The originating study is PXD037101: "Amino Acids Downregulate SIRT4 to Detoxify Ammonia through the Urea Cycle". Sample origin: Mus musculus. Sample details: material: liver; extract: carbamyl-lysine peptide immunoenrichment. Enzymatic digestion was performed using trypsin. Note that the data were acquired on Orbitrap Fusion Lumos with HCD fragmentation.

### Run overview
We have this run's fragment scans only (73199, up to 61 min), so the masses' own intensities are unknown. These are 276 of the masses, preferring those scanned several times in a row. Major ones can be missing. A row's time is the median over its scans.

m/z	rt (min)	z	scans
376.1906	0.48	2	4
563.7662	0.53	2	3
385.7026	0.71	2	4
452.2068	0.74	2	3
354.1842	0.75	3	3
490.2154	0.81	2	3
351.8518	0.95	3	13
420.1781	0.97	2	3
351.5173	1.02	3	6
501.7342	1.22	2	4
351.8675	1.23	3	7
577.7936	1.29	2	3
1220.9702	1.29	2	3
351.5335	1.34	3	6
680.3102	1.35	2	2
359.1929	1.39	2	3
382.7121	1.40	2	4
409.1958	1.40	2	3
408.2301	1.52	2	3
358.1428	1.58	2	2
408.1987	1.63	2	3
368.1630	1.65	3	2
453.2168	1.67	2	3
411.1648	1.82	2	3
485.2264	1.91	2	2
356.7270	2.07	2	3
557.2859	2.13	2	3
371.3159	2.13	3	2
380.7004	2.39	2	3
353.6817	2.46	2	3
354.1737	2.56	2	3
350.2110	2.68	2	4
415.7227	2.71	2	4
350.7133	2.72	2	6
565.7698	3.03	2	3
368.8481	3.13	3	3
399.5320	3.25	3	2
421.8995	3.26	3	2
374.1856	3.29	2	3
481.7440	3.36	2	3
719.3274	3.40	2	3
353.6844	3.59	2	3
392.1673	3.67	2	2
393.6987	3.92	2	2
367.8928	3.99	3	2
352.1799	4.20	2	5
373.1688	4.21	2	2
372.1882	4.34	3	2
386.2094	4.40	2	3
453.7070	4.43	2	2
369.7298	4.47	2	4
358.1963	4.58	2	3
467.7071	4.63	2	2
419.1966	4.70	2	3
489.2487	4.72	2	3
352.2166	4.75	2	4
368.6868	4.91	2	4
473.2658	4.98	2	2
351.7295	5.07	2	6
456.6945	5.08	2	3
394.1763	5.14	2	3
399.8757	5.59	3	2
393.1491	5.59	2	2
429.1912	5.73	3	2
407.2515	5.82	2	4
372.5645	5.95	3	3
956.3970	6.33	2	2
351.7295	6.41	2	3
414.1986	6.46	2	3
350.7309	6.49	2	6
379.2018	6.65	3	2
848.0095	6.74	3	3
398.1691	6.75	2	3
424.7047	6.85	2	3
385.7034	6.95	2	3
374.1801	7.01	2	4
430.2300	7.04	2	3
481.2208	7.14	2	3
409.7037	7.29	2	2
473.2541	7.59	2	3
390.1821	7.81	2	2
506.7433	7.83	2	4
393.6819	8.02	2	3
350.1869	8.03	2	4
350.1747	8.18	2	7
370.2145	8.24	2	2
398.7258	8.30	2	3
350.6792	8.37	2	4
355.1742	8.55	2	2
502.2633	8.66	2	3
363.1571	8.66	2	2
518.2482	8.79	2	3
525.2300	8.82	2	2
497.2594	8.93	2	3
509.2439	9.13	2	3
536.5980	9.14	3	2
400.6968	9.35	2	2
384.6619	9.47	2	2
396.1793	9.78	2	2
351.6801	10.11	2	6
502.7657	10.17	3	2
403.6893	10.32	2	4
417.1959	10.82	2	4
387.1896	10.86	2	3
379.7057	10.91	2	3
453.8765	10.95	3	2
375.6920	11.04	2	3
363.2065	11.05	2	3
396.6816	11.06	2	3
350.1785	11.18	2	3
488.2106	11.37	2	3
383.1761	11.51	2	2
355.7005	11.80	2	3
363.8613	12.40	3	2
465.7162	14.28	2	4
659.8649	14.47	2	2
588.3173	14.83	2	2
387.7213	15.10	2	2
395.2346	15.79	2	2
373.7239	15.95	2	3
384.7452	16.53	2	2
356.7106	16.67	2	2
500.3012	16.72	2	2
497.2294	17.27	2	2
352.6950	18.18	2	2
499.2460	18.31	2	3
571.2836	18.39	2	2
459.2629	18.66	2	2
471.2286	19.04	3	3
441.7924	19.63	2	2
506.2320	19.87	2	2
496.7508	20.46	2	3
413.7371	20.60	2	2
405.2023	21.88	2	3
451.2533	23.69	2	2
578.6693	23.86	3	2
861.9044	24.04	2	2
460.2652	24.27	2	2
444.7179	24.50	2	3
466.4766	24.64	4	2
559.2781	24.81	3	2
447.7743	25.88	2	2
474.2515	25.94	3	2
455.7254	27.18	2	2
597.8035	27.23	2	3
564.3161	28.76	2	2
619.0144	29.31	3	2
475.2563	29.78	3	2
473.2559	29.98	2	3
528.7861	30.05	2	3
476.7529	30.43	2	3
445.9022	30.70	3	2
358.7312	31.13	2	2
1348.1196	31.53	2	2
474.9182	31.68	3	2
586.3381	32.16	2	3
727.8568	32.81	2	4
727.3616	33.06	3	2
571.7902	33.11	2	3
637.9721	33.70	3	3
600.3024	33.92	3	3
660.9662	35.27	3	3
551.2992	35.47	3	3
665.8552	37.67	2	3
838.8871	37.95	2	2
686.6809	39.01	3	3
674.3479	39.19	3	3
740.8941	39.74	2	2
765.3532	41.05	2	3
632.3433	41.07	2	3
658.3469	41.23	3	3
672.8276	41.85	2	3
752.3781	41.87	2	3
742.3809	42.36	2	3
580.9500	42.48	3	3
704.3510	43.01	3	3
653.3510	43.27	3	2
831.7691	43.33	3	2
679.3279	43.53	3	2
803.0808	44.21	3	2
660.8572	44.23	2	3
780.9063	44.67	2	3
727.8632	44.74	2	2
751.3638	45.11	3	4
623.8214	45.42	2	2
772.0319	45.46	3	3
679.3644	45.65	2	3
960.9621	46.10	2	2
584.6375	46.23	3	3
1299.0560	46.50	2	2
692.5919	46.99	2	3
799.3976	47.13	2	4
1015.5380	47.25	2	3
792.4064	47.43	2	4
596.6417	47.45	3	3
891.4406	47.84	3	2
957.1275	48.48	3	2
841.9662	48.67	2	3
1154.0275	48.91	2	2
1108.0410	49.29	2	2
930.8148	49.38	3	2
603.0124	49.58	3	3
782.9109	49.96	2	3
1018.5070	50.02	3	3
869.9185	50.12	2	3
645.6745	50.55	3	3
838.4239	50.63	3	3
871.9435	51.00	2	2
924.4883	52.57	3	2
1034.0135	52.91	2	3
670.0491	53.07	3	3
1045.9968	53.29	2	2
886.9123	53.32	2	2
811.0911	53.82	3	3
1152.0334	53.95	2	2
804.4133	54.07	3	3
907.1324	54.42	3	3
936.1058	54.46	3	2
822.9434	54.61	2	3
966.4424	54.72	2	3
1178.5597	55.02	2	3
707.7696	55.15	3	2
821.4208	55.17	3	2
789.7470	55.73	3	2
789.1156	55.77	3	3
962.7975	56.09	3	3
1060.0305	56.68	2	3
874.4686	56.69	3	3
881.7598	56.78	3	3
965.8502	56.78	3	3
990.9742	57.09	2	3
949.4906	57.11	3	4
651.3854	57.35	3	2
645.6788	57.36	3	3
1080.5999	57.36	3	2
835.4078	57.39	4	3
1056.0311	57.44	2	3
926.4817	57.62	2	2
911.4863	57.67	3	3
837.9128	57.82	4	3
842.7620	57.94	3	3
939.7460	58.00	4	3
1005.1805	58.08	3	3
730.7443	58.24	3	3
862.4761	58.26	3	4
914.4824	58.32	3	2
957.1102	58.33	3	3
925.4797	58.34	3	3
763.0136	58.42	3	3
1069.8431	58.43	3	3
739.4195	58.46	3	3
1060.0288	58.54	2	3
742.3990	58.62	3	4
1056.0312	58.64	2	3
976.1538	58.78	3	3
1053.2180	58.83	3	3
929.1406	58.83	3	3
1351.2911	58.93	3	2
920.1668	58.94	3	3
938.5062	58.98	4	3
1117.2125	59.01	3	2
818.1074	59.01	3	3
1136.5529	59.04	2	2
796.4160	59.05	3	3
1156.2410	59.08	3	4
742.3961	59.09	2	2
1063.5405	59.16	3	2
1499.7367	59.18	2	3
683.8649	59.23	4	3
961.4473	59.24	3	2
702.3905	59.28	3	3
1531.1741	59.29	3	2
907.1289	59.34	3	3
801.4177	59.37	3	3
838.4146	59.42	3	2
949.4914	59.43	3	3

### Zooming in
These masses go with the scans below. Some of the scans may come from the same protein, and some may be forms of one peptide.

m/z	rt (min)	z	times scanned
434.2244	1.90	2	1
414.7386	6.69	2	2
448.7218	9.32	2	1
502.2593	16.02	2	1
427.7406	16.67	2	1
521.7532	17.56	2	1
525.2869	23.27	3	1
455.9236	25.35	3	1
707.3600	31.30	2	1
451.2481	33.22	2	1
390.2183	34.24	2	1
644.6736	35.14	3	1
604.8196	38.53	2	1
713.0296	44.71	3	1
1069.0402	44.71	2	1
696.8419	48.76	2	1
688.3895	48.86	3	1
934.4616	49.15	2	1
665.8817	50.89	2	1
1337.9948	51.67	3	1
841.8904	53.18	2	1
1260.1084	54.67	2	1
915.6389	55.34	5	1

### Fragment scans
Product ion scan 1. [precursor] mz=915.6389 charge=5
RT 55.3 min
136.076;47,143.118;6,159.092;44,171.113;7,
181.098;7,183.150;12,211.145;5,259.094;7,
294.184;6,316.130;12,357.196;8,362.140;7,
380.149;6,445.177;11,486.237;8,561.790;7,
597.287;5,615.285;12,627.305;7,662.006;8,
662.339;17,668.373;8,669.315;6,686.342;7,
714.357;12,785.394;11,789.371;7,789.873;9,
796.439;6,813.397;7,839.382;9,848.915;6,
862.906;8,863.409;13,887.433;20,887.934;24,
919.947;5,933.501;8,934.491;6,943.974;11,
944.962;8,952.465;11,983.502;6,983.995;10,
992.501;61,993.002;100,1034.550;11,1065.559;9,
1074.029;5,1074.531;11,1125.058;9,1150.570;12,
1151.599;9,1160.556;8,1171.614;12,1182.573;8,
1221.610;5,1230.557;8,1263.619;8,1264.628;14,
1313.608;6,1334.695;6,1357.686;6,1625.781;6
Matches:
#1 GLWEEVAPTLPDGHFDGILYDTYPLSEEAWHTHQFNFIK isolated at M+1 (prob. 90%)
Source protein: Guanidinoacetate N-methyltransferase (Gamt, O35969)
Fragment assignments: 136.08 (immonium Y); 143.12 (a2); 159.09 (immonium W); 171.11 (b2); 183.15 (internal LP-CO); 211.15 (internal LP); 259.09 (internal EE); 316.13 (internal WE); 357.20 (b3); 362.14 (internal YDT-H2O); 380.15 (internal YDT); 445.18 (internal WEE); 486.24 (b4); 615.29 (b5); 627.31 (internal PLSEEA); 662.01 (y16^3); 662.34 (y16^3 isotope); 668.37 (y5); 714.36 (b6); 785.39 (b7); 796.44 (y6); 887.43 (y14^2); 887.93 (y14^2 isotope); 933.50 (y7); 943.97 (y15^2); 983.50 (b9); 984.00 (y16-NH3^2); 992.50 (y16^2); 993.00 (y16^2 isotope); 1034.55 (y8); 1074.03 (y17^2); 1074.53 (y17^2 isotope); 1171.61 (y9); 1263.62 (y32^3); 1357.69 (y10)

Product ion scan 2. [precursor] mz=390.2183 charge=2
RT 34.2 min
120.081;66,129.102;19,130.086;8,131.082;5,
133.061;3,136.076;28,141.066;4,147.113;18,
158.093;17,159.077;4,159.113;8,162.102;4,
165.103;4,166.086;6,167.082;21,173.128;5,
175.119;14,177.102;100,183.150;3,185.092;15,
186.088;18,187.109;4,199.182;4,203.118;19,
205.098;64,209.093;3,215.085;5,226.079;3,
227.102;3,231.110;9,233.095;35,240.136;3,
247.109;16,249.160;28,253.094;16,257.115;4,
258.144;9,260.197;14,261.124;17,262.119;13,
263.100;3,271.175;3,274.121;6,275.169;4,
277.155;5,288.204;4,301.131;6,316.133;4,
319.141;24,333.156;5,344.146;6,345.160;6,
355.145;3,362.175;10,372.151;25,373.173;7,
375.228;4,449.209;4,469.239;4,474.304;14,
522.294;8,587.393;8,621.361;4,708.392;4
Matches:
#1 ASVFDLK (prob. 99%)
Source protein: Solute carrier family 22 member 18 (Slc67a1, Q78KK3)
Fragment assignments: 120.08 (immonium F); 129.10 (y1-H2O); 130.09 (y1-NH3); 131.08 (a2); 141.07 (b2-H2O); 147.11 (y1); 159.08 (b2); 240.14 (b3-H2O); 258.14 (b3); 260.20 (y2); 375.23 (y3); 522.29 (y4); 621.36 (y5); 708.39 (y6)

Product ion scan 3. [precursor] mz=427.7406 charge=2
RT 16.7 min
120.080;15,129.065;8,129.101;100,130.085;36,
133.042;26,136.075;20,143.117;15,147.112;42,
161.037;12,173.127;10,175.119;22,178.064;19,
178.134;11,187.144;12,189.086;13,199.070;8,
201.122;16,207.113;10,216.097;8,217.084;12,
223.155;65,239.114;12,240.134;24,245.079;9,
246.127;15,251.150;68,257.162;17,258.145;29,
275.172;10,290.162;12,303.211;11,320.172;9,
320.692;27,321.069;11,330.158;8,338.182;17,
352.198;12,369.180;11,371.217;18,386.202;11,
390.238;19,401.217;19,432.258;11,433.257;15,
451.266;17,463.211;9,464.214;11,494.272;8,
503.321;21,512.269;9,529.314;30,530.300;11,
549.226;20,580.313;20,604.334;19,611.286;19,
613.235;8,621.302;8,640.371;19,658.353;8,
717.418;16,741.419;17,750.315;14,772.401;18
Matches:
#1 HLSLEQK (prob. 99%)
Source protein: Early endosome antigen 1 (Eea1, Q8BL66)
Fragment assignments: 129.10 (y1-H2O); 130.09 (y1-NH3); 147.11 (y1); 223.16 (a2); 251.15 (b2); 257.16 (y2-H2O); 258.15 (y2-NH3); 275.17 (y2); 320.17 (b3-H2O); 338.18 (b3); 386.20 (y3-H2O); 433.26 (b4-H2O); 451.27 (b4); 580.31 (b5); 604.33 (y5); 717.42 (y6)

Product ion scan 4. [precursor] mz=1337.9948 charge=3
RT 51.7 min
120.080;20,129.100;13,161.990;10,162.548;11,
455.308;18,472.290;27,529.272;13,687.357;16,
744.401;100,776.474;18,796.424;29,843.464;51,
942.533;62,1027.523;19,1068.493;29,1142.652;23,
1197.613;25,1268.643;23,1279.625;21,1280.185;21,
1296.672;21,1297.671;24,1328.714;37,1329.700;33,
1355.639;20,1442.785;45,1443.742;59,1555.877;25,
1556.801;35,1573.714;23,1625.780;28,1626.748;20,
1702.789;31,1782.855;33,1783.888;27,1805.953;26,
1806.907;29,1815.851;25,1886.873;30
Matches:
#1 RLGKPEDC[+57.0215]AGIVSFLC[+57.0215]SEDASYIN[+0.9840]GETVVVGGGTPSRL (prob. 80%)
#2 RLGKPEDC[+57.0215]AGIVSFLC[+57.0215]SEDASYINGETVVVGGGTPSRL isolated at M+1 (prob. 10%)
The 1 Da shift has two readings: isotope or deamidation.
Source protein: Dehydrogenase/reductase SDR family member 4 (Dhrs4, Q99LB2)
Fragment assignments under the best match: 120.08 (immonium F); 455.31 (b4); 472.29 (y4); 744.40 (y8); 796.42 (b7); 843.46 (y9); 942.53 (y10); 1142.65 (y12); 1197.61 (b11); 1279.63 (b12-NH3); 1296.67 (b12); 1297.67 (b12 isotope); 1328.71 (y14); 1443.74 (y15); 1625.78 (b30-H2O^2); 1806.91 (y18)

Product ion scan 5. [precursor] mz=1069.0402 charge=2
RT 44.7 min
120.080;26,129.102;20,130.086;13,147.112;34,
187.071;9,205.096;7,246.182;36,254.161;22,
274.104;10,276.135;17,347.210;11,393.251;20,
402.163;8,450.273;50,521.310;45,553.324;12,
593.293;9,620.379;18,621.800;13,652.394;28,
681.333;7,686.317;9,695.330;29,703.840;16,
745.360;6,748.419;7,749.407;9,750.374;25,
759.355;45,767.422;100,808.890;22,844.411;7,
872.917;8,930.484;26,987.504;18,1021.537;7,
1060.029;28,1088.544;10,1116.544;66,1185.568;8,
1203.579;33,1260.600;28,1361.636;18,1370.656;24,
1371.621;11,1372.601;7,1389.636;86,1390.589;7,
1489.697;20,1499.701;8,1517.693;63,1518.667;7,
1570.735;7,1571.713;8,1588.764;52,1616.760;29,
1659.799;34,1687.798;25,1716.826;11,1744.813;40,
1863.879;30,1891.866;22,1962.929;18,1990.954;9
Matches:
#1 RPWLVDYGESGEQVAGFVK (prob. 99%)
Source protein: Lysosomal protective protein (Ctsa, P16675)
Fragment assignments: 120.08 (immonium F); 129.10 (y1-H2O); 130.09 (y1-NH3); 147.11 (y1); 187.07 (internal GE); 205.10 (internal GF); 246.18 (y2); 254.16 (b2); 274.10 (internal GES); 276.14 (internal AGF); 393.25 (y3); 402.16 (internal SGEQ); 450.27 (y4); 521.31 (y5); 553.32 (b4); 593.29 (b10-H2O^2); 620.38 (y6); 621.80 (b11-H2O^2); 652.39 (b5); 686.32 (b12-H2O^2); 695.33 (b12^2); 749.41 (b6-H2O); 759.36 (b13^2); 767.42 (b6); 808.89 (b14^2); 844.41 (b15^2); 872.92 (b16^2); 930.48 (b7); 987.50 (b8); 1021.54 (y10); 1060.03 (precursor-H2O^2); 1116.54 (b9); 1185.57 (b10-H2O); 1203.58 (b10); 1260.60 (b11); 1370.66 (y13); 1371.62 (b12-H2O); 1372.60 (b12-NH3); 1389.64 (b12); 1489.70 (a13); 1499.70 (b13-H2O); 1517.69 (b13); 1616.76 (b14); 1687.80 (b15); 1716.83 (a16); 1744.81 (b16); 1891.87 (b17); 1962.93 (y18-H2O); 1990.95 (b18)

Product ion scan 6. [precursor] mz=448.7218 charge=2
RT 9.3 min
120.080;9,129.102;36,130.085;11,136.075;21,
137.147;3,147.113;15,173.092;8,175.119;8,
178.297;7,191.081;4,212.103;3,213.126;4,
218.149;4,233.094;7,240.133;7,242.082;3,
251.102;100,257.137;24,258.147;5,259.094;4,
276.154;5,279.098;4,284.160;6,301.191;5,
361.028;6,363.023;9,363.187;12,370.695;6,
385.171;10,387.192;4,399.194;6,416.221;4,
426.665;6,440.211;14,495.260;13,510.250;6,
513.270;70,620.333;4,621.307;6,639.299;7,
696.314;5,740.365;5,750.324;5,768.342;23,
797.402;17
Matches:
#1 KEEFSEK (prob. 99%)
Source protein: Early endosome antigen 1 (Eea1, Q8BL66)
Fragment assignments: 120.08 (immonium F); 129.10 (y1-H2O); 130.09 (y1-NH3); 147.11 (y1); 240.13 (b2-H2O); 258.15 (b2); 276.15 (y2); 363.19 (y3); 387.19 (b3); 440.21 (precursor-NH3^2); 510.25 (y4); 639.30 (y5); 750.32 (b6); 768.34 (y6)

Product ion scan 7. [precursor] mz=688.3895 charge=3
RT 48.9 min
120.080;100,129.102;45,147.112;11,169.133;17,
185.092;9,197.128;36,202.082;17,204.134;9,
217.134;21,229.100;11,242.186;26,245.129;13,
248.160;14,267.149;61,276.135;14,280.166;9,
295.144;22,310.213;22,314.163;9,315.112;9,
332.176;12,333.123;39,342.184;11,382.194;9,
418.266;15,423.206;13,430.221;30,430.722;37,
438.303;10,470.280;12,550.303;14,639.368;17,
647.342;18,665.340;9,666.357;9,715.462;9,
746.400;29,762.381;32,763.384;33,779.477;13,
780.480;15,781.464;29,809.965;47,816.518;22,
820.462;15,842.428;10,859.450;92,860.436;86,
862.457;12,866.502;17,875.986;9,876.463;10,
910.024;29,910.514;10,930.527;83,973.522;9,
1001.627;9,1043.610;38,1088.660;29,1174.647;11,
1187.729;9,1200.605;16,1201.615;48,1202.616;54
Matches:
#1 FPSLGPYNVSK[+57.0215]TALLGLTK (prob. 90%)
Source protein: Dehydrogenase/reductase SDR family member 4 (Dhrs4, Q99LB2)
Fragment assignments: 120.08 (immonium F); 129.10 (y1-H2O); 147.11 (y1); 217.13 (a2); 245.13 (b2); 248.16 (y2); 418.27 (y4); 639.37 (y18^3); 715.46 (y7); 762.38 (b7); 781.46 (y14^2); 809.97 (y15^2); 816.52 (y8); 866.50 (y16^2); 910.02 (y17^2); 1001.63 (y9); 1088.66 (y10); 1187.73 (y11)

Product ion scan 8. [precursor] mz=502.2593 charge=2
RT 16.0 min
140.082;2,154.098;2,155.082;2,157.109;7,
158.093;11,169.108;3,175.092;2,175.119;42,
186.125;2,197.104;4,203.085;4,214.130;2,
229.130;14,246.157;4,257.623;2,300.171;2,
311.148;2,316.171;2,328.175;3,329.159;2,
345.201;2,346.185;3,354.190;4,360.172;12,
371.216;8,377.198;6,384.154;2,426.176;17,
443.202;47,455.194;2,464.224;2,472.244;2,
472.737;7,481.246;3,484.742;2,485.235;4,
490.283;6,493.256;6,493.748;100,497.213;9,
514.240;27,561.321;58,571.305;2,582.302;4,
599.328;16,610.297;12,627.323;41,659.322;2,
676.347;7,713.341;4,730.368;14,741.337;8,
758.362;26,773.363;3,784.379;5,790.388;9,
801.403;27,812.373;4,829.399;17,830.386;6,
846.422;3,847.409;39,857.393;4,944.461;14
Matches:
#1 RGNDAIMAR (prob. 99%)
Source protein: Cytoplasmic aconitate hydratase (Aco1, P28271)
Fragment assignments: 157.11 (y1-H2O); 158.09 (y1-NH3); 175.09 (internal MA-CO); 175.12 (y1); 197.10 (b2-NH3); 203.09 (internal MA); 214.13 (b2); 229.13 (y2-NH3); 246.16 (y2); 257.62 (b5^2); 311.15 (b3-NH3); 316.17 (internal AIM); 328.18 (b3); 360.17 (y3-NH3); 377.20 (y3); 426.18 (b4-NH3); 443.20 (b4); 490.28 (y4); 493.26 (precursor-H2O^2); 493.75 (precursor-NH3^2); 497.21 (b5-NH3); 514.24 (b5); 561.32 (y5); 599.33 (a6); 610.30 (b6-NH3); 627.32 (b6); 659.32 (y6-NH3); 676.35 (y6); 730.37 (a7); 741.34 (b7-NH3); 758.36 (b7); 773.36 (y7-NH3); 790.39 (y7); 801.40 (a8); 812.37 (b8-NH3); 829.40 (b8); 830.39 (y8-NH3); 847.41 (y8)

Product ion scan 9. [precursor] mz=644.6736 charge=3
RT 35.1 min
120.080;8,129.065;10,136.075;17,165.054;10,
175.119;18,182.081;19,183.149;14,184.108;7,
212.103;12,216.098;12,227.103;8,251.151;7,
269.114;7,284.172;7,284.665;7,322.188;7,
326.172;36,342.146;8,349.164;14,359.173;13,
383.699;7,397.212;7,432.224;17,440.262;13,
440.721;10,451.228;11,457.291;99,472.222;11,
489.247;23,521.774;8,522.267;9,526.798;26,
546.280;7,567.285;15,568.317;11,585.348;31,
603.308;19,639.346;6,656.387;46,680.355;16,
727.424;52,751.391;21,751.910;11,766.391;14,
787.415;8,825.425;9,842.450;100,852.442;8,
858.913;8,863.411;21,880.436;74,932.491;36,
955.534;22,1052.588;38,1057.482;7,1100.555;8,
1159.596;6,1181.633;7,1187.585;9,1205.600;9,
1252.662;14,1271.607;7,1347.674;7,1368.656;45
Matches:
#1 NPFAHLAEPLDAAQPGKR (prob. 99%)
Source protein: Cytoplasmic aconitate hydratase (Aco1, P28271)
Fragment assignments: 120.08 (immonium F); 175.12 (y1); 184.11 (a2); 212.10 (b2); 227.10 (internal EP); 251.15 (internal HL); 284.67 (y5-NH3^2); 322.19 (internal AHL); 326.17 (internal PLD); 342.15 (b3-NH3); 359.17 (b3); 397.21 (internal PLDA); 440.26 (y4-NH3); 440.72 (b8^2); 451.23 (internal HLAE); 457.29 (y4); 489.25 (b9^2); 526.80 (y10^2); 568.32 (y5-NH3); 585.35 (y5); 603.31 (b11^2); 656.39 (y6); 680.36 (b6); 727.42 (y7); 751.39 (b7); 751.91 (y14^2); 825.43 (y8-NH3); 842.45 (y8); 852.44 (y16-NH3^2); 863.41 (b8-NH3); 880.44 (b8); 955.53 (y9); 1052.59 (y10); 1181.63 (y11); 1187.59 (b11-H2O); 1205.60 (b11); 1252.66 (y12); 1347.67 (b13)

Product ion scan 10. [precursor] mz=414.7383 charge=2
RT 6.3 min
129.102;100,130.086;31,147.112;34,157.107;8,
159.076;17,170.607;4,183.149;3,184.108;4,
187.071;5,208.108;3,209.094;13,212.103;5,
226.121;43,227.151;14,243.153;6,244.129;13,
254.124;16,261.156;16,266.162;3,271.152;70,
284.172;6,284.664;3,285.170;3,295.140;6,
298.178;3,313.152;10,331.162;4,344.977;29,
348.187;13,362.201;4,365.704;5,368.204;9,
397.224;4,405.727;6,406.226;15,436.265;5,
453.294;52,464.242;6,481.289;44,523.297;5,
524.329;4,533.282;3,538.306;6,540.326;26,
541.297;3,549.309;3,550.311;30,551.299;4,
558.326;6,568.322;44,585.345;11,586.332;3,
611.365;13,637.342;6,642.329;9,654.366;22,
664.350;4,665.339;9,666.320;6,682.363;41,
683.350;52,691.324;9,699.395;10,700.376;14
Matches:
#1 RNPLSNK (prob. 99%)
Source protein: Dehydrogenase/reductase SDR family member 4 (Dhrs4, Q99LB2)
Fragment assignments: 129.10 (y1-H2O); 130.09 (y1-NH3); 147.11 (y1); 184.11 (internal NP-CO); 212.10 (internal NP); 243.15 (a2); 244.13 (y2-NH3); 254.12 (b2-NH3); 261.16 (y2); 271.15 (b2); 284.66 (b5^2); 298.18 (internal PLS); 331.16 (y3-NH3); 348.19 (y3); 368.20 (b3); 406.23 (precursor-NH3^2); 453.29 (a4); 481.29 (b4); 540.33 (a5); 541.30 (y5-NH3); 550.31 (b5-H2O); 551.30 (b5-NH3); 558.33 (y5); 568.32 (b5); 654.37 (a6); 664.35 (b6-H2O); 665.34 (b6-NH3); 682.36 (b6)

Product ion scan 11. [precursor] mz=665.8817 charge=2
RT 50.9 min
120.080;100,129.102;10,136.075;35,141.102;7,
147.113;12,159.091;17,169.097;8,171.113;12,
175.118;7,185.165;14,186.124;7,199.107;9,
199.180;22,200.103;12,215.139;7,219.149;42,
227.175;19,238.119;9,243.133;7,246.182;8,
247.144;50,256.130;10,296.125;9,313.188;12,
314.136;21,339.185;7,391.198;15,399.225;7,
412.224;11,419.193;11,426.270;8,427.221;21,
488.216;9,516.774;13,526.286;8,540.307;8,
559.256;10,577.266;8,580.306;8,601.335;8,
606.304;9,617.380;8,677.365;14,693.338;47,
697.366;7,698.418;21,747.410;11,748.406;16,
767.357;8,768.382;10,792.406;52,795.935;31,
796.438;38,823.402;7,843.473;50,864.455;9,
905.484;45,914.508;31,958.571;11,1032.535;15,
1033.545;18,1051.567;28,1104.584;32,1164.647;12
Matches:
#1 LLAQLVSALC[+57.0215]SR (prob. 99%)
Source protein: Aquaporin-11 (Aqp11, Q8BHH1)
Fragment assignments: 175.12 (y1); 199.18 (a2); 227.18 (b2); 313.19 (internal LAQ); 426.27 (b4); 606.30 (y5); 693.34 (y6); 792.41 (y7); 905.48 (y8); 1033.55 (y9); 1104.58 (y10)

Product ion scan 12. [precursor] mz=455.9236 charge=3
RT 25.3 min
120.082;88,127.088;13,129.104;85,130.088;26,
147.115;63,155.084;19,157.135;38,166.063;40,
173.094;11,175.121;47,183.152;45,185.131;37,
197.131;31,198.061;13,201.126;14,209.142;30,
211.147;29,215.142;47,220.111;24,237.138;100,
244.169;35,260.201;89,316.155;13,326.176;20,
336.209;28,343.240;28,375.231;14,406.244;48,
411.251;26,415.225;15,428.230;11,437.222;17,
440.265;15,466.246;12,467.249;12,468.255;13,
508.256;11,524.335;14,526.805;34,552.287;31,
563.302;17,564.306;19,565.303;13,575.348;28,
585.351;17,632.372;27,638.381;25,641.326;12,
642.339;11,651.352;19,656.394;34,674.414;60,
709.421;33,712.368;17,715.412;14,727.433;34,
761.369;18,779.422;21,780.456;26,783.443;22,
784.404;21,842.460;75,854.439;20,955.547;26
Relative to scan 9, this peptide measures about 566.25 Da lighter. Shared peaks include that scan's y1, y5, y6, y7, y8, y9 and y10^2.
Matches:
#1 LAEPLDAAQPGKR (prob. 90%)
Source protein: Cytoplasmic aconitate hydratase (Aco1, P28271)
Fragment assignments: 157.14 (a2); 175.12 (y1); 185.13 (b2); 440.27 (y4-NH3); 526.81 (y10^2); 585.35 (y5); 656.39 (y6); 727.43 (y7); 842.46 (y8); 955.55 (y9)

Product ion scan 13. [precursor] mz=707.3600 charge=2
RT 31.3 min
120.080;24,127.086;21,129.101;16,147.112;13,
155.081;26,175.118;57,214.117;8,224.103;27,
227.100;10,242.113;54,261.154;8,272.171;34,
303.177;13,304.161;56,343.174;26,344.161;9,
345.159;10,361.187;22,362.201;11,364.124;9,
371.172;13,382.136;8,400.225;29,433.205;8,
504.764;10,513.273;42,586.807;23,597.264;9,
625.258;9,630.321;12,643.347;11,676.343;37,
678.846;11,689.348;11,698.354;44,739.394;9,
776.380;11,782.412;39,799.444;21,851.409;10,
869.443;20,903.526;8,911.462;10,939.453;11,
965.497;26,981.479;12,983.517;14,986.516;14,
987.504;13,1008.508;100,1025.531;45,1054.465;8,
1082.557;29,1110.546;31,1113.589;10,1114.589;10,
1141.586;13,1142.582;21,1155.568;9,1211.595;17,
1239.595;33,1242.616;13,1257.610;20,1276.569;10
Matches:
#1 GPSFPEPLREER (prob. 99%)
Source protein: Uroporphyrinogen decarboxylase (Urod, P70697)
Fragment assignments: 120.08 (immonium F); 127.09 (a2); 155.08 (b2); 175.12 (y1); 214.12 (a3); 224.10 (b3-H2O); 227.10 (internal PE); 242.11 (b3); 304.16 (y2); 371.17 (b4-H2O); 400.23 (y6^2); 433.21 (y3); 504.76 (y8-NH3^2); 513.27 (y8^2); 586.81 (y9^2); 597.26 (b6-H2O); 630.32 (y10^2); 678.85 (y11^2); 698.35 (precursor-H2O^2); 782.41 (y6-NH3); 799.44 (y6); 911.46 (y7-NH3); 1008.51 (y8-NH3); 1025.53 (y8); 1082.56 (a10); 1110.55 (b10); 1155.57 (y9-NH3); 1211.60 (a11); 1239.60 (b11); 1242.62 (y10-NH3)

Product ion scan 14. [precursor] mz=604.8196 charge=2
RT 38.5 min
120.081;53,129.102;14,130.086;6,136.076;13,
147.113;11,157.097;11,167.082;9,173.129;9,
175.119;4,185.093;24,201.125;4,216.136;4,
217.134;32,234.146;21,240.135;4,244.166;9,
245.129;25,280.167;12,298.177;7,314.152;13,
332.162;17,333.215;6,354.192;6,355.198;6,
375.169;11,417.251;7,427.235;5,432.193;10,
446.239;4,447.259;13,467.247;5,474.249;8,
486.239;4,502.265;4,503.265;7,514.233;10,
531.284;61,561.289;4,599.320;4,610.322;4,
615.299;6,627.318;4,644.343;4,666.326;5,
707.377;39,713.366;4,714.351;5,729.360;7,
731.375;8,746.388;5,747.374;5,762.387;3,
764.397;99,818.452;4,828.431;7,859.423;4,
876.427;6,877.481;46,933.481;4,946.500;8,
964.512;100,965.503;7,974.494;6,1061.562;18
Compared with scan 7, this peptide measures about 854.52 Da lighter. Shared peaks include that scan's b2, b7 and y1. Shifted by that mass: that scan's y11 to 333.22 (y3 here).
Matches:
#1 FPSLGPYNVSK (prob. 99%)
Source protein: Dehydrogenase/reductase SDR family member 4 (Dhrs4, Q99LB2)
Fragment assignments: 120.08 (immonium F); 129.10 (y1-H2O); 130.09 (y1-NH3); 136.08 (immonium Y); 147.11 (y1); 157.10 (internal PS-CO); 167.08 (internal PS-H2O); 173.13 (internal SL-CO); 185.09 (internal PS); 201.13 (internal SL); 216.14 (y2-H2O); 217.13 (a2); 234.15 (y2); 245.13 (b2); 280.17 (internal PSL-H2O); 298.18 (internal PSL); 314.15 (b3-H2O); 332.16 (b3); 333.22 (y3); 354.19 (y6^2); 355.20 (internal PSLG); 375.17 (internal PYN); 427.24 (b4-H2O); 447.26 (y4); 474.25 (y9-NH3^2); 502.27 (b5); 531.28 (y10^2); 599.32 (b6); 610.32 (y5); 707.38 (y6); 746.39 (y7-H2O); 747.37 (y7-NH3); 762.39 (b7); 764.40 (y7); 876.43 (b8); 877.48 (y8); 946.50 (y9-H2O); 964.51 (y9); 1061.56 (y10)

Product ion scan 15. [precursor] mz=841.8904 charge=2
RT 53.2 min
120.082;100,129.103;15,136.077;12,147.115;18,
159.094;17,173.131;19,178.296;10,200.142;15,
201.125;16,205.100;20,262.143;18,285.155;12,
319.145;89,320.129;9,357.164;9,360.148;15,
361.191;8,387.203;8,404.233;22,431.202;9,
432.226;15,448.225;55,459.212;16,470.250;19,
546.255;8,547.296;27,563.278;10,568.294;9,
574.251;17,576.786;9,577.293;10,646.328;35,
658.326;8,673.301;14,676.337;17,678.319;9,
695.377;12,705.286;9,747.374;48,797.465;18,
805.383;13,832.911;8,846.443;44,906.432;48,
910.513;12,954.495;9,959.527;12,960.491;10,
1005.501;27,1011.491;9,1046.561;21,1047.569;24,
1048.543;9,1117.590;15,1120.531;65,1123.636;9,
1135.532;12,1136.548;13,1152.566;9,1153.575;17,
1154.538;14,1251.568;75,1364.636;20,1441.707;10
Matches:
#1 FGNLMDVTEEVWDK (prob. 99%)
Source protein: Dehydrogenase/reductase SDR family member 4 (Dhrs4, Q99LB2)
Fragment assignments: 120.08 (immonium F); 129.10 (y1-H2O); 147.12 (y1); 159.09 (immonium W); 173.13 (internal VT-CO); 201.13 (internal VT); 205.10 (b2); 262.14 (y2); 319.15 (b3); 404.23 (a4); 431.20 (y3-NH3); 432.23 (b4); 448.23 (y3); 459.21 (internal VTEE); 547.30 (y4); 563.28 (b5); 658.33 (y5-H2O); 676.34 (y5); 805.38 (y6); 906.43 (y7); 1005.50 (y8); 1120.53 (y9); 1251.57 (y10)

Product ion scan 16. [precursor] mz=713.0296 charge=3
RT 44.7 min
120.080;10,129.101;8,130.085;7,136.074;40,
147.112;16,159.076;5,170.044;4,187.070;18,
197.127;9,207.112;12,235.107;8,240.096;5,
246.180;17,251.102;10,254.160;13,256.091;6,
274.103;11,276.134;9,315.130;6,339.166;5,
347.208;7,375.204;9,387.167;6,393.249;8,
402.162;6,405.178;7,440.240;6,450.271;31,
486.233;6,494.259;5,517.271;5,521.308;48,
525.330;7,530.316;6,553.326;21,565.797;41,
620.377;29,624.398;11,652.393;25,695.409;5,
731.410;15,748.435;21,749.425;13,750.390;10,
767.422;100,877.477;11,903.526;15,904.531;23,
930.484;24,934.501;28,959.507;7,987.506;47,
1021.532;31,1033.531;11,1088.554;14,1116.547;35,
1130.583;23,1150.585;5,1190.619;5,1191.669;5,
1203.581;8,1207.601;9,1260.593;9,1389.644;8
Same neutral mass as scan 5, at another charge and at about the same time. Recurring here: scan 5's b12, y1, y2, y3, y4, y5, y6 and y10.
Matches:
#1 RPWLVDYGESGEQVAGFVK (prob. 99%)
Source protein: Lysosomal protective protein (Ctsa, P16675)
Fragment assignments: 120.08 (immonium F); 129.10 (y1-H2O); 130.09 (y1-NH3); 136.07 (immonium Y); 147.11 (y1); 159.08 (internal GE-CO); 187.07 (internal GE); 197.13 (y3^2); 246.18 (y2); 254.16 (b2); 256.09 (internal GES-H2O); 274.10 (internal GES); 276.13 (internal AGF); 315.13 (internal GEQ); 375.20 (internal VAGF); 393.25 (y3); 402.16 (internal SGEQ); 440.24 (b3); 450.27 (y4); 494.26 (b8^2); 521.31 (y5); 525.33 (a4); 553.33 (b4); 620.38 (y6); 624.40 (a5); 652.39 (b5); 731.41 (y7-NH3); 748.44 (y7); 750.39 (b6-NH3); 767.42 (b6); 877.48 (y8); 930.48 (b7); 934.50 (y9); 959.51 (a8); 987.51 (b8); 1021.53 (y10); 1088.55 (a9); 1116.55 (b9); 1150.59 (y11); 1203.58 (b10); 1207.60 (y12); 1260.59 (b11); 1389.64 (b12)

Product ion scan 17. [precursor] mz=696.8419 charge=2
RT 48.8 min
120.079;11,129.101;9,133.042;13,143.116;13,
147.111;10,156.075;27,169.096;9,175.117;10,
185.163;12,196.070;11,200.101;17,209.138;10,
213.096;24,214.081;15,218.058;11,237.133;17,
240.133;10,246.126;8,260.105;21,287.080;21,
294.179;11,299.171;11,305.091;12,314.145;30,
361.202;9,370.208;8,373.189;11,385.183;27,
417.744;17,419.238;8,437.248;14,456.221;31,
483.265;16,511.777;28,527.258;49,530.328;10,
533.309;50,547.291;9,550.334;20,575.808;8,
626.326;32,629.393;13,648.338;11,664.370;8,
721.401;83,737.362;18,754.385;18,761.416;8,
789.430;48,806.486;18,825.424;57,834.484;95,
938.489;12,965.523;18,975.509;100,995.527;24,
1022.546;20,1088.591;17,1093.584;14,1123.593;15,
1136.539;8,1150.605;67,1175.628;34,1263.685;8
Matches:
#1 GC[+57.0215]SIWC[+57.0215]VELIR (prob. 99%)
Source protein: Queuosine 5'-phosphate N-glycosylase/hydrolase (QNG1, G3X8U3)
Fragment assignments: 133.04 (immonium C(cam)); 175.12 (y1); 218.06 (b2); 287.08 (b3-H2O); 305.09 (b3); 530.33 (y4); 629.39 (y5); 789.43 (y6); 975.51 (y7); 1088.59 (y8); 1175.63 (y9)

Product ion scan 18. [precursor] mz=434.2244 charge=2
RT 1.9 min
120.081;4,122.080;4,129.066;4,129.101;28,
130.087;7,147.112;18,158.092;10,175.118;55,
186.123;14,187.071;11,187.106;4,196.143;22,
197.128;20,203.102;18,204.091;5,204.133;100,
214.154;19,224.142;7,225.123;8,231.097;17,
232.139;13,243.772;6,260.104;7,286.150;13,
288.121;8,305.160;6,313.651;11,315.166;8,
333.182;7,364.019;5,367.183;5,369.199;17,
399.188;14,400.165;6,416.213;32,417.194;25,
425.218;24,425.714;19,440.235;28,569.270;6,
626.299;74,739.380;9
Matches:
#1 QLGEAHGR (prob. 99%)
Source protein: Early endosome antigen 1 (Eea1, Q8BL66)
Fragment assignments: 158.09 (y1-NH3); 175.12 (y1); 187.07 (internal GE); 214.15 (a2); 224.14 (b2-H2O); 225.12 (b2-NH3); 232.14 (y2); 313.65 (y6^2); 369.20 (y3); 425.22 (precursor-H2O^2); 425.71 (precursor-NH3^2); 440.24 (y4); 569.27 (y5); 626.30 (y6); 739.38 (y7)

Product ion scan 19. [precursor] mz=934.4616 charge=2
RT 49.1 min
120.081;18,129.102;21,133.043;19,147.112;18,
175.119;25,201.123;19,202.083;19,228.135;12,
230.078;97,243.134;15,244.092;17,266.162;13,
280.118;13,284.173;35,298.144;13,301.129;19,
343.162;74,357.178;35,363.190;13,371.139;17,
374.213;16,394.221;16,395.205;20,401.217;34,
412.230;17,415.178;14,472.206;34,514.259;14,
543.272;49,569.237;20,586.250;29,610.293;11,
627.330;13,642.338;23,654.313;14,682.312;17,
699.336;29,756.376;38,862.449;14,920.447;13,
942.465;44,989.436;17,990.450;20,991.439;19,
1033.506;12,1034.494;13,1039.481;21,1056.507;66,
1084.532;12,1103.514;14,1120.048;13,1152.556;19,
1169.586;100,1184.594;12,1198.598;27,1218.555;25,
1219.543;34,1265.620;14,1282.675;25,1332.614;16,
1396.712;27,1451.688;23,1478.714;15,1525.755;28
Matches:
#1 NDIENILNWNVMQHK (prob. 99%)
Source protein: Cytoplasmic aconitate hydratase (Aco1, P28271)
Fragment assignments: 129.10 (y1-H2O); 147.11 (y1); 202.08 (a2); 228.14 (internal NI); 230.08 (b2); 243.13 (internal IE); 244.09 (internal EN); 266.16 (y2-H2O); 284.17 (y2); 301.13 (internal NW); 343.16 (b3); 357.18 (internal IEN); 394.22 (y3-H2O); 395.21 (y3-NH3); 412.23 (y3); 472.21 (b4); 543.27 (y4); 586.25 (b5); 642.34 (y5); 682.31 (b6-NH3); 699.34 (b6); 756.38 (y6); 942.47 (y7); 1039.48 (y8-NH3); 1056.51 (y8); 1152.56 (y9-NH3); 1169.59 (y9); 1282.68 (y10); 1396.71 (y11); 1525.76 (y12)

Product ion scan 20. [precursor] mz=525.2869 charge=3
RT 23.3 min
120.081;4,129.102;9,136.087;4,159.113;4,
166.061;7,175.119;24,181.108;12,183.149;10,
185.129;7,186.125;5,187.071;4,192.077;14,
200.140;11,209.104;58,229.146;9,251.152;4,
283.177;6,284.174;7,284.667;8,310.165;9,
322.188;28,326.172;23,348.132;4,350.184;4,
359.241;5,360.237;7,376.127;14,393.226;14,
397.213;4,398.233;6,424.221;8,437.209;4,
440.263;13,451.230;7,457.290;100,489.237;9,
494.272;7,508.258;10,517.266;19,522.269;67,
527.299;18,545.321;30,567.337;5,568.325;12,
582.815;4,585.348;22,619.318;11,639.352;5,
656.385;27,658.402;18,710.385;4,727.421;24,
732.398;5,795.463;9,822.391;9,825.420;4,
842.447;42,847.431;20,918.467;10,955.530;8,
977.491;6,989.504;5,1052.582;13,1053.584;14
Compared with scan 12, the neutral mass is about 208.09 Da heavier. Shared peaks include scan 12's y1, y5, y6, y7, y8 and y9. Moved by the same mass: that scan's b2 to 393.23 (b4 here).
Matches:
#1 AHLAEPLDAAQPGKR (prob. 99%)
Source protein: Cytoplasmic aconitate hydratase (Aco1, P28271)
Fragment assignments: 175.12 (y1); 181.11 (a2); 185.13 (internal LA); 186.13 (internal GK); 187.07 (internal DA); 209.10 (b2); 229.15 (y4^2); 251.15 (internal HL); 283.18 (internal PGK); 284.67 (y5-NH3^2); 310.17 (b6^2); 322.19 (b3); 326.17 (internal PLD); 360.24 (y3); 393.23 (b4); 424.22 (b8^2); 440.26 (y4-NH3); 451.23 (internal HLAE); 457.29 (y4); 494.27 (a5); 522.27 (b5); 568.33 (y5-NH3); 582.82 (y11-NH3^2); 585.35 (y5); 619.32 (b6); 639.35 (y6-NH3); 656.39 (y6); 710.39 (y7-NH3); 727.42 (y7); 732.40 (b7); 825.42 (y8-NH3); 842.45 (y8); 847.43 (b8); 918.47 (b9); 955.53 (y9); 989.50 (b10); 1052.58 (y10); 1053.58 (y10 isotope)

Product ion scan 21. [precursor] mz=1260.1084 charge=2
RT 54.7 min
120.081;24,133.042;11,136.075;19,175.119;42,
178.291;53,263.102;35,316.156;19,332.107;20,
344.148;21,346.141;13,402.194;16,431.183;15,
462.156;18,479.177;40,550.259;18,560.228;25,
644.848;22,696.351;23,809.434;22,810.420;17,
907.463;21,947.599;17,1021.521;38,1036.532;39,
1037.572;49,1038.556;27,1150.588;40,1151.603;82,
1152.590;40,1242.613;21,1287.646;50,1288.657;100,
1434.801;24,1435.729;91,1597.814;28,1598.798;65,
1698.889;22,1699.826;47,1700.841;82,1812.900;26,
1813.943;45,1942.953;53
Matches:
#1 FDTDVELTYFHN[+0.9840]GGILNYMIR (prob. 90%)
Source protein: Cytoplasmic aconitate hydratase (Aco1, P28271)
Fragment assignments: 120.08 (immonium F); 136.08 (immonium Y); 175.12 (y1); 263.10 (b2); 332.11 (internal DTD); 344.15 (internal DVE); 346.14 (b3-H2O); 479.18 (b4); 560.23 (b5-H2O); 696.35 (y5); 809.43 (y6); 1151.60 (y10); 1288.66 (y11); 1435.73 (y12); 1598.80 (y13); 1699.83 (y14); 1700.84 (y14 isotope); 1812.90 (y15)

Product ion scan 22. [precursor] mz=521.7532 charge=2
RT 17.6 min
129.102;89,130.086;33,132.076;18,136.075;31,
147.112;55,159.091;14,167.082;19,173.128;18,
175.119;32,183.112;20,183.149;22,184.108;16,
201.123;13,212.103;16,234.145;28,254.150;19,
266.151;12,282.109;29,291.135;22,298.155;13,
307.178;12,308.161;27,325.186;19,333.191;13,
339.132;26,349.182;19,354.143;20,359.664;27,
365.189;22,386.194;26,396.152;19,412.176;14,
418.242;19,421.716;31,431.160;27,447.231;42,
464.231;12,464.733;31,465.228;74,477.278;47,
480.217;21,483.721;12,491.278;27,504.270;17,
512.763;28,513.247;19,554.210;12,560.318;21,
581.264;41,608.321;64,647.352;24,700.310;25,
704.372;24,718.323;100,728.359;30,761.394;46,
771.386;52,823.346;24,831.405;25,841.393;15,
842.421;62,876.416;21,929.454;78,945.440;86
Matches:
#1 NPIHTDMSK (prob. 99%)
Source protein: Aquaporin-11 (Aqp11, Q8BHH1)
Fragment assignments: 129.10 (y1-H2O); 130.09 (y1-NH3); 147.11 (y1); 184.11 (a2); 212.10 (b2); 234.15 (y2); 291.14 (y5^2); 307.18 (b3-H2O); 308.16 (b3-NH3); 325.19 (b3); 354.14 (internal HTD); 359.66 (y6^2); 365.19 (y3); 464.73 (y8^2); 480.22 (y4); 513.25 (precursor-NH3^2); 581.26 (y5); 700.31 (y6-H2O); 718.32 (y6); 831.41 (y7)

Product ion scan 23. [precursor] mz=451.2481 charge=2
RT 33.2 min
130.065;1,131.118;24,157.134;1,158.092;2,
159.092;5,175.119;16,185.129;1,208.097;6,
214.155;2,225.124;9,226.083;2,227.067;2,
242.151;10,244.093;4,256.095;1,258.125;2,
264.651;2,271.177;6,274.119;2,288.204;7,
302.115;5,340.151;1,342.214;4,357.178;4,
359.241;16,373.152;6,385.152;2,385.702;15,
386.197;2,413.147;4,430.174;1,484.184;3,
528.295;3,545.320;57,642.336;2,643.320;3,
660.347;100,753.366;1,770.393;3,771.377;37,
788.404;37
Matches:
#1 LQDWALR (prob. 99%)
Source protein: Guanidinoacetate N-methyltransferase (Gamt, O35969)
Fragment assignments: 157.13 (internal AL-CO); 158.09 (y1-NH3); 159.09 (immonium W); 175.12 (y1); 185.13 (internal AL); 214.16 (a2); 225.12 (b2-NH3); 242.15 (b2); 244.09 (internal QD); 258.13 (internal WA); 264.65 (y4-NH3^2); 271.18 (y2-NH3); 274.12 (internal DW-CO); 288.20 (y2); 302.12 (internal DW); 340.15 (b3-NH3); 342.21 (y3-NH3); 357.18 (b3); 359.24 (y3); 373.15 (internal DWA); 385.70 (y6-H2O^2); 386.20 (y6-NH3^2); 430.17 (internal QDW); 528.30 (y4-NH3); 545.32 (y4); 642.34 (y5-H2O); 643.32 (y5-NH3); 660.35 (y5); 770.39 (y6-H2O); 771.38 (y6-NH3); 788.40 (y6)

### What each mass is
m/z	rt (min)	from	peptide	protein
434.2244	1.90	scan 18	QLGEAHGR	Eea1
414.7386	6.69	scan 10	RNPLSNK	Dhrs4
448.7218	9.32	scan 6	KEEFSEK	Eea1
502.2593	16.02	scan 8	RGNDAIMAR	Aco1
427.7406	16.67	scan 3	HLSLEQK	Eea1
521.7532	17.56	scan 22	NPIHTDMSK	Aqp11
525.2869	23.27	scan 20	AHLAEPLDAAQPGKR	Aco1
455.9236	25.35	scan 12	LAEPLDAAQPGKR	Aco1
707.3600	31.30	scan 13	GPSFPEPLREER	Urod
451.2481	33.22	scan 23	LQDWALR	Gamt
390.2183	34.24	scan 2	ASVFDLK	Slc67a1
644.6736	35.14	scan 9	NPFAHLAEPLDAAQPGKR	Aco1
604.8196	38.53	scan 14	FPSLGPYNVSK	Dhrs4
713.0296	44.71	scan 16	RPWLVDYGESGEQVAGFVK	Ctsa
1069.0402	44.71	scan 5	RPWLVDYGESGEQVAGFVK	Ctsa
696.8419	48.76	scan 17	GC[+57.0215]SIWC[+57.0215]VELIR	QNG1
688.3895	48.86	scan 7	FPSLGPYNVSK[+57.0215]TALLGLTK	Dhrs4
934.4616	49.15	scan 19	NDIENILNWNVMQHK	Aco1
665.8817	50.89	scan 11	LLAQLVSALC[+57.0215]SR	Aqp11
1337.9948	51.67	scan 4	RLGKPEDC[+57.0215]AGIVSFLC[+57.0215]SEDASYIN[+0.9840]GETVVVGGGTPSRL (uncertain)	Dhrs4
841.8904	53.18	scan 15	FGNLMDVTEEVWDK	Dhrs4
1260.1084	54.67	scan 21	FDTDVELTYFHN[+0.9840]GGILNYMIR	Aco1
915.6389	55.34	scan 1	GLWEEVAPTLPDGHFDGILYDTYPLSEEAWHTHQFNFIK isolated at M+1	Gamt

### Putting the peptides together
- Scans 1 and 23: 2 peptides of Guanidinoacetate N-methyltransferase (Gamt, O35969). These scans cover residues 99-105 and 115-153 of its 236 residues.
- Scans 3, 6 and 18: 3 peptides of Early endosome antigen 1 (Eea1, Q8BL66). These scans cover residues 429-436, 718-724 and 1208-1214 of its 1411 residues.
- Scans 4, 7, 10, 14 and 15: 5 peptides of Dehydrogenase/reductase SDR family member 4 (Dhrs4, Q99LB2). These scans cover residues 28-34, 124-137, 177-195 and 242-279 of its 279 residues.
- Scans 8, 9, 12, 19, 20 and 21: 6 peptides of Cytoplasmic aconitate hydratase (Aco1, P28271). These scans cover residues 3-20, 58-72, 713-721 and 865-885 of its 889 residues.
- Scans 11 and 22: 2 peptides of Aquaporin-11 (Aqp11, Q8BHH1). These scans cover residues 121-132 and 157-165 of its 271 residues.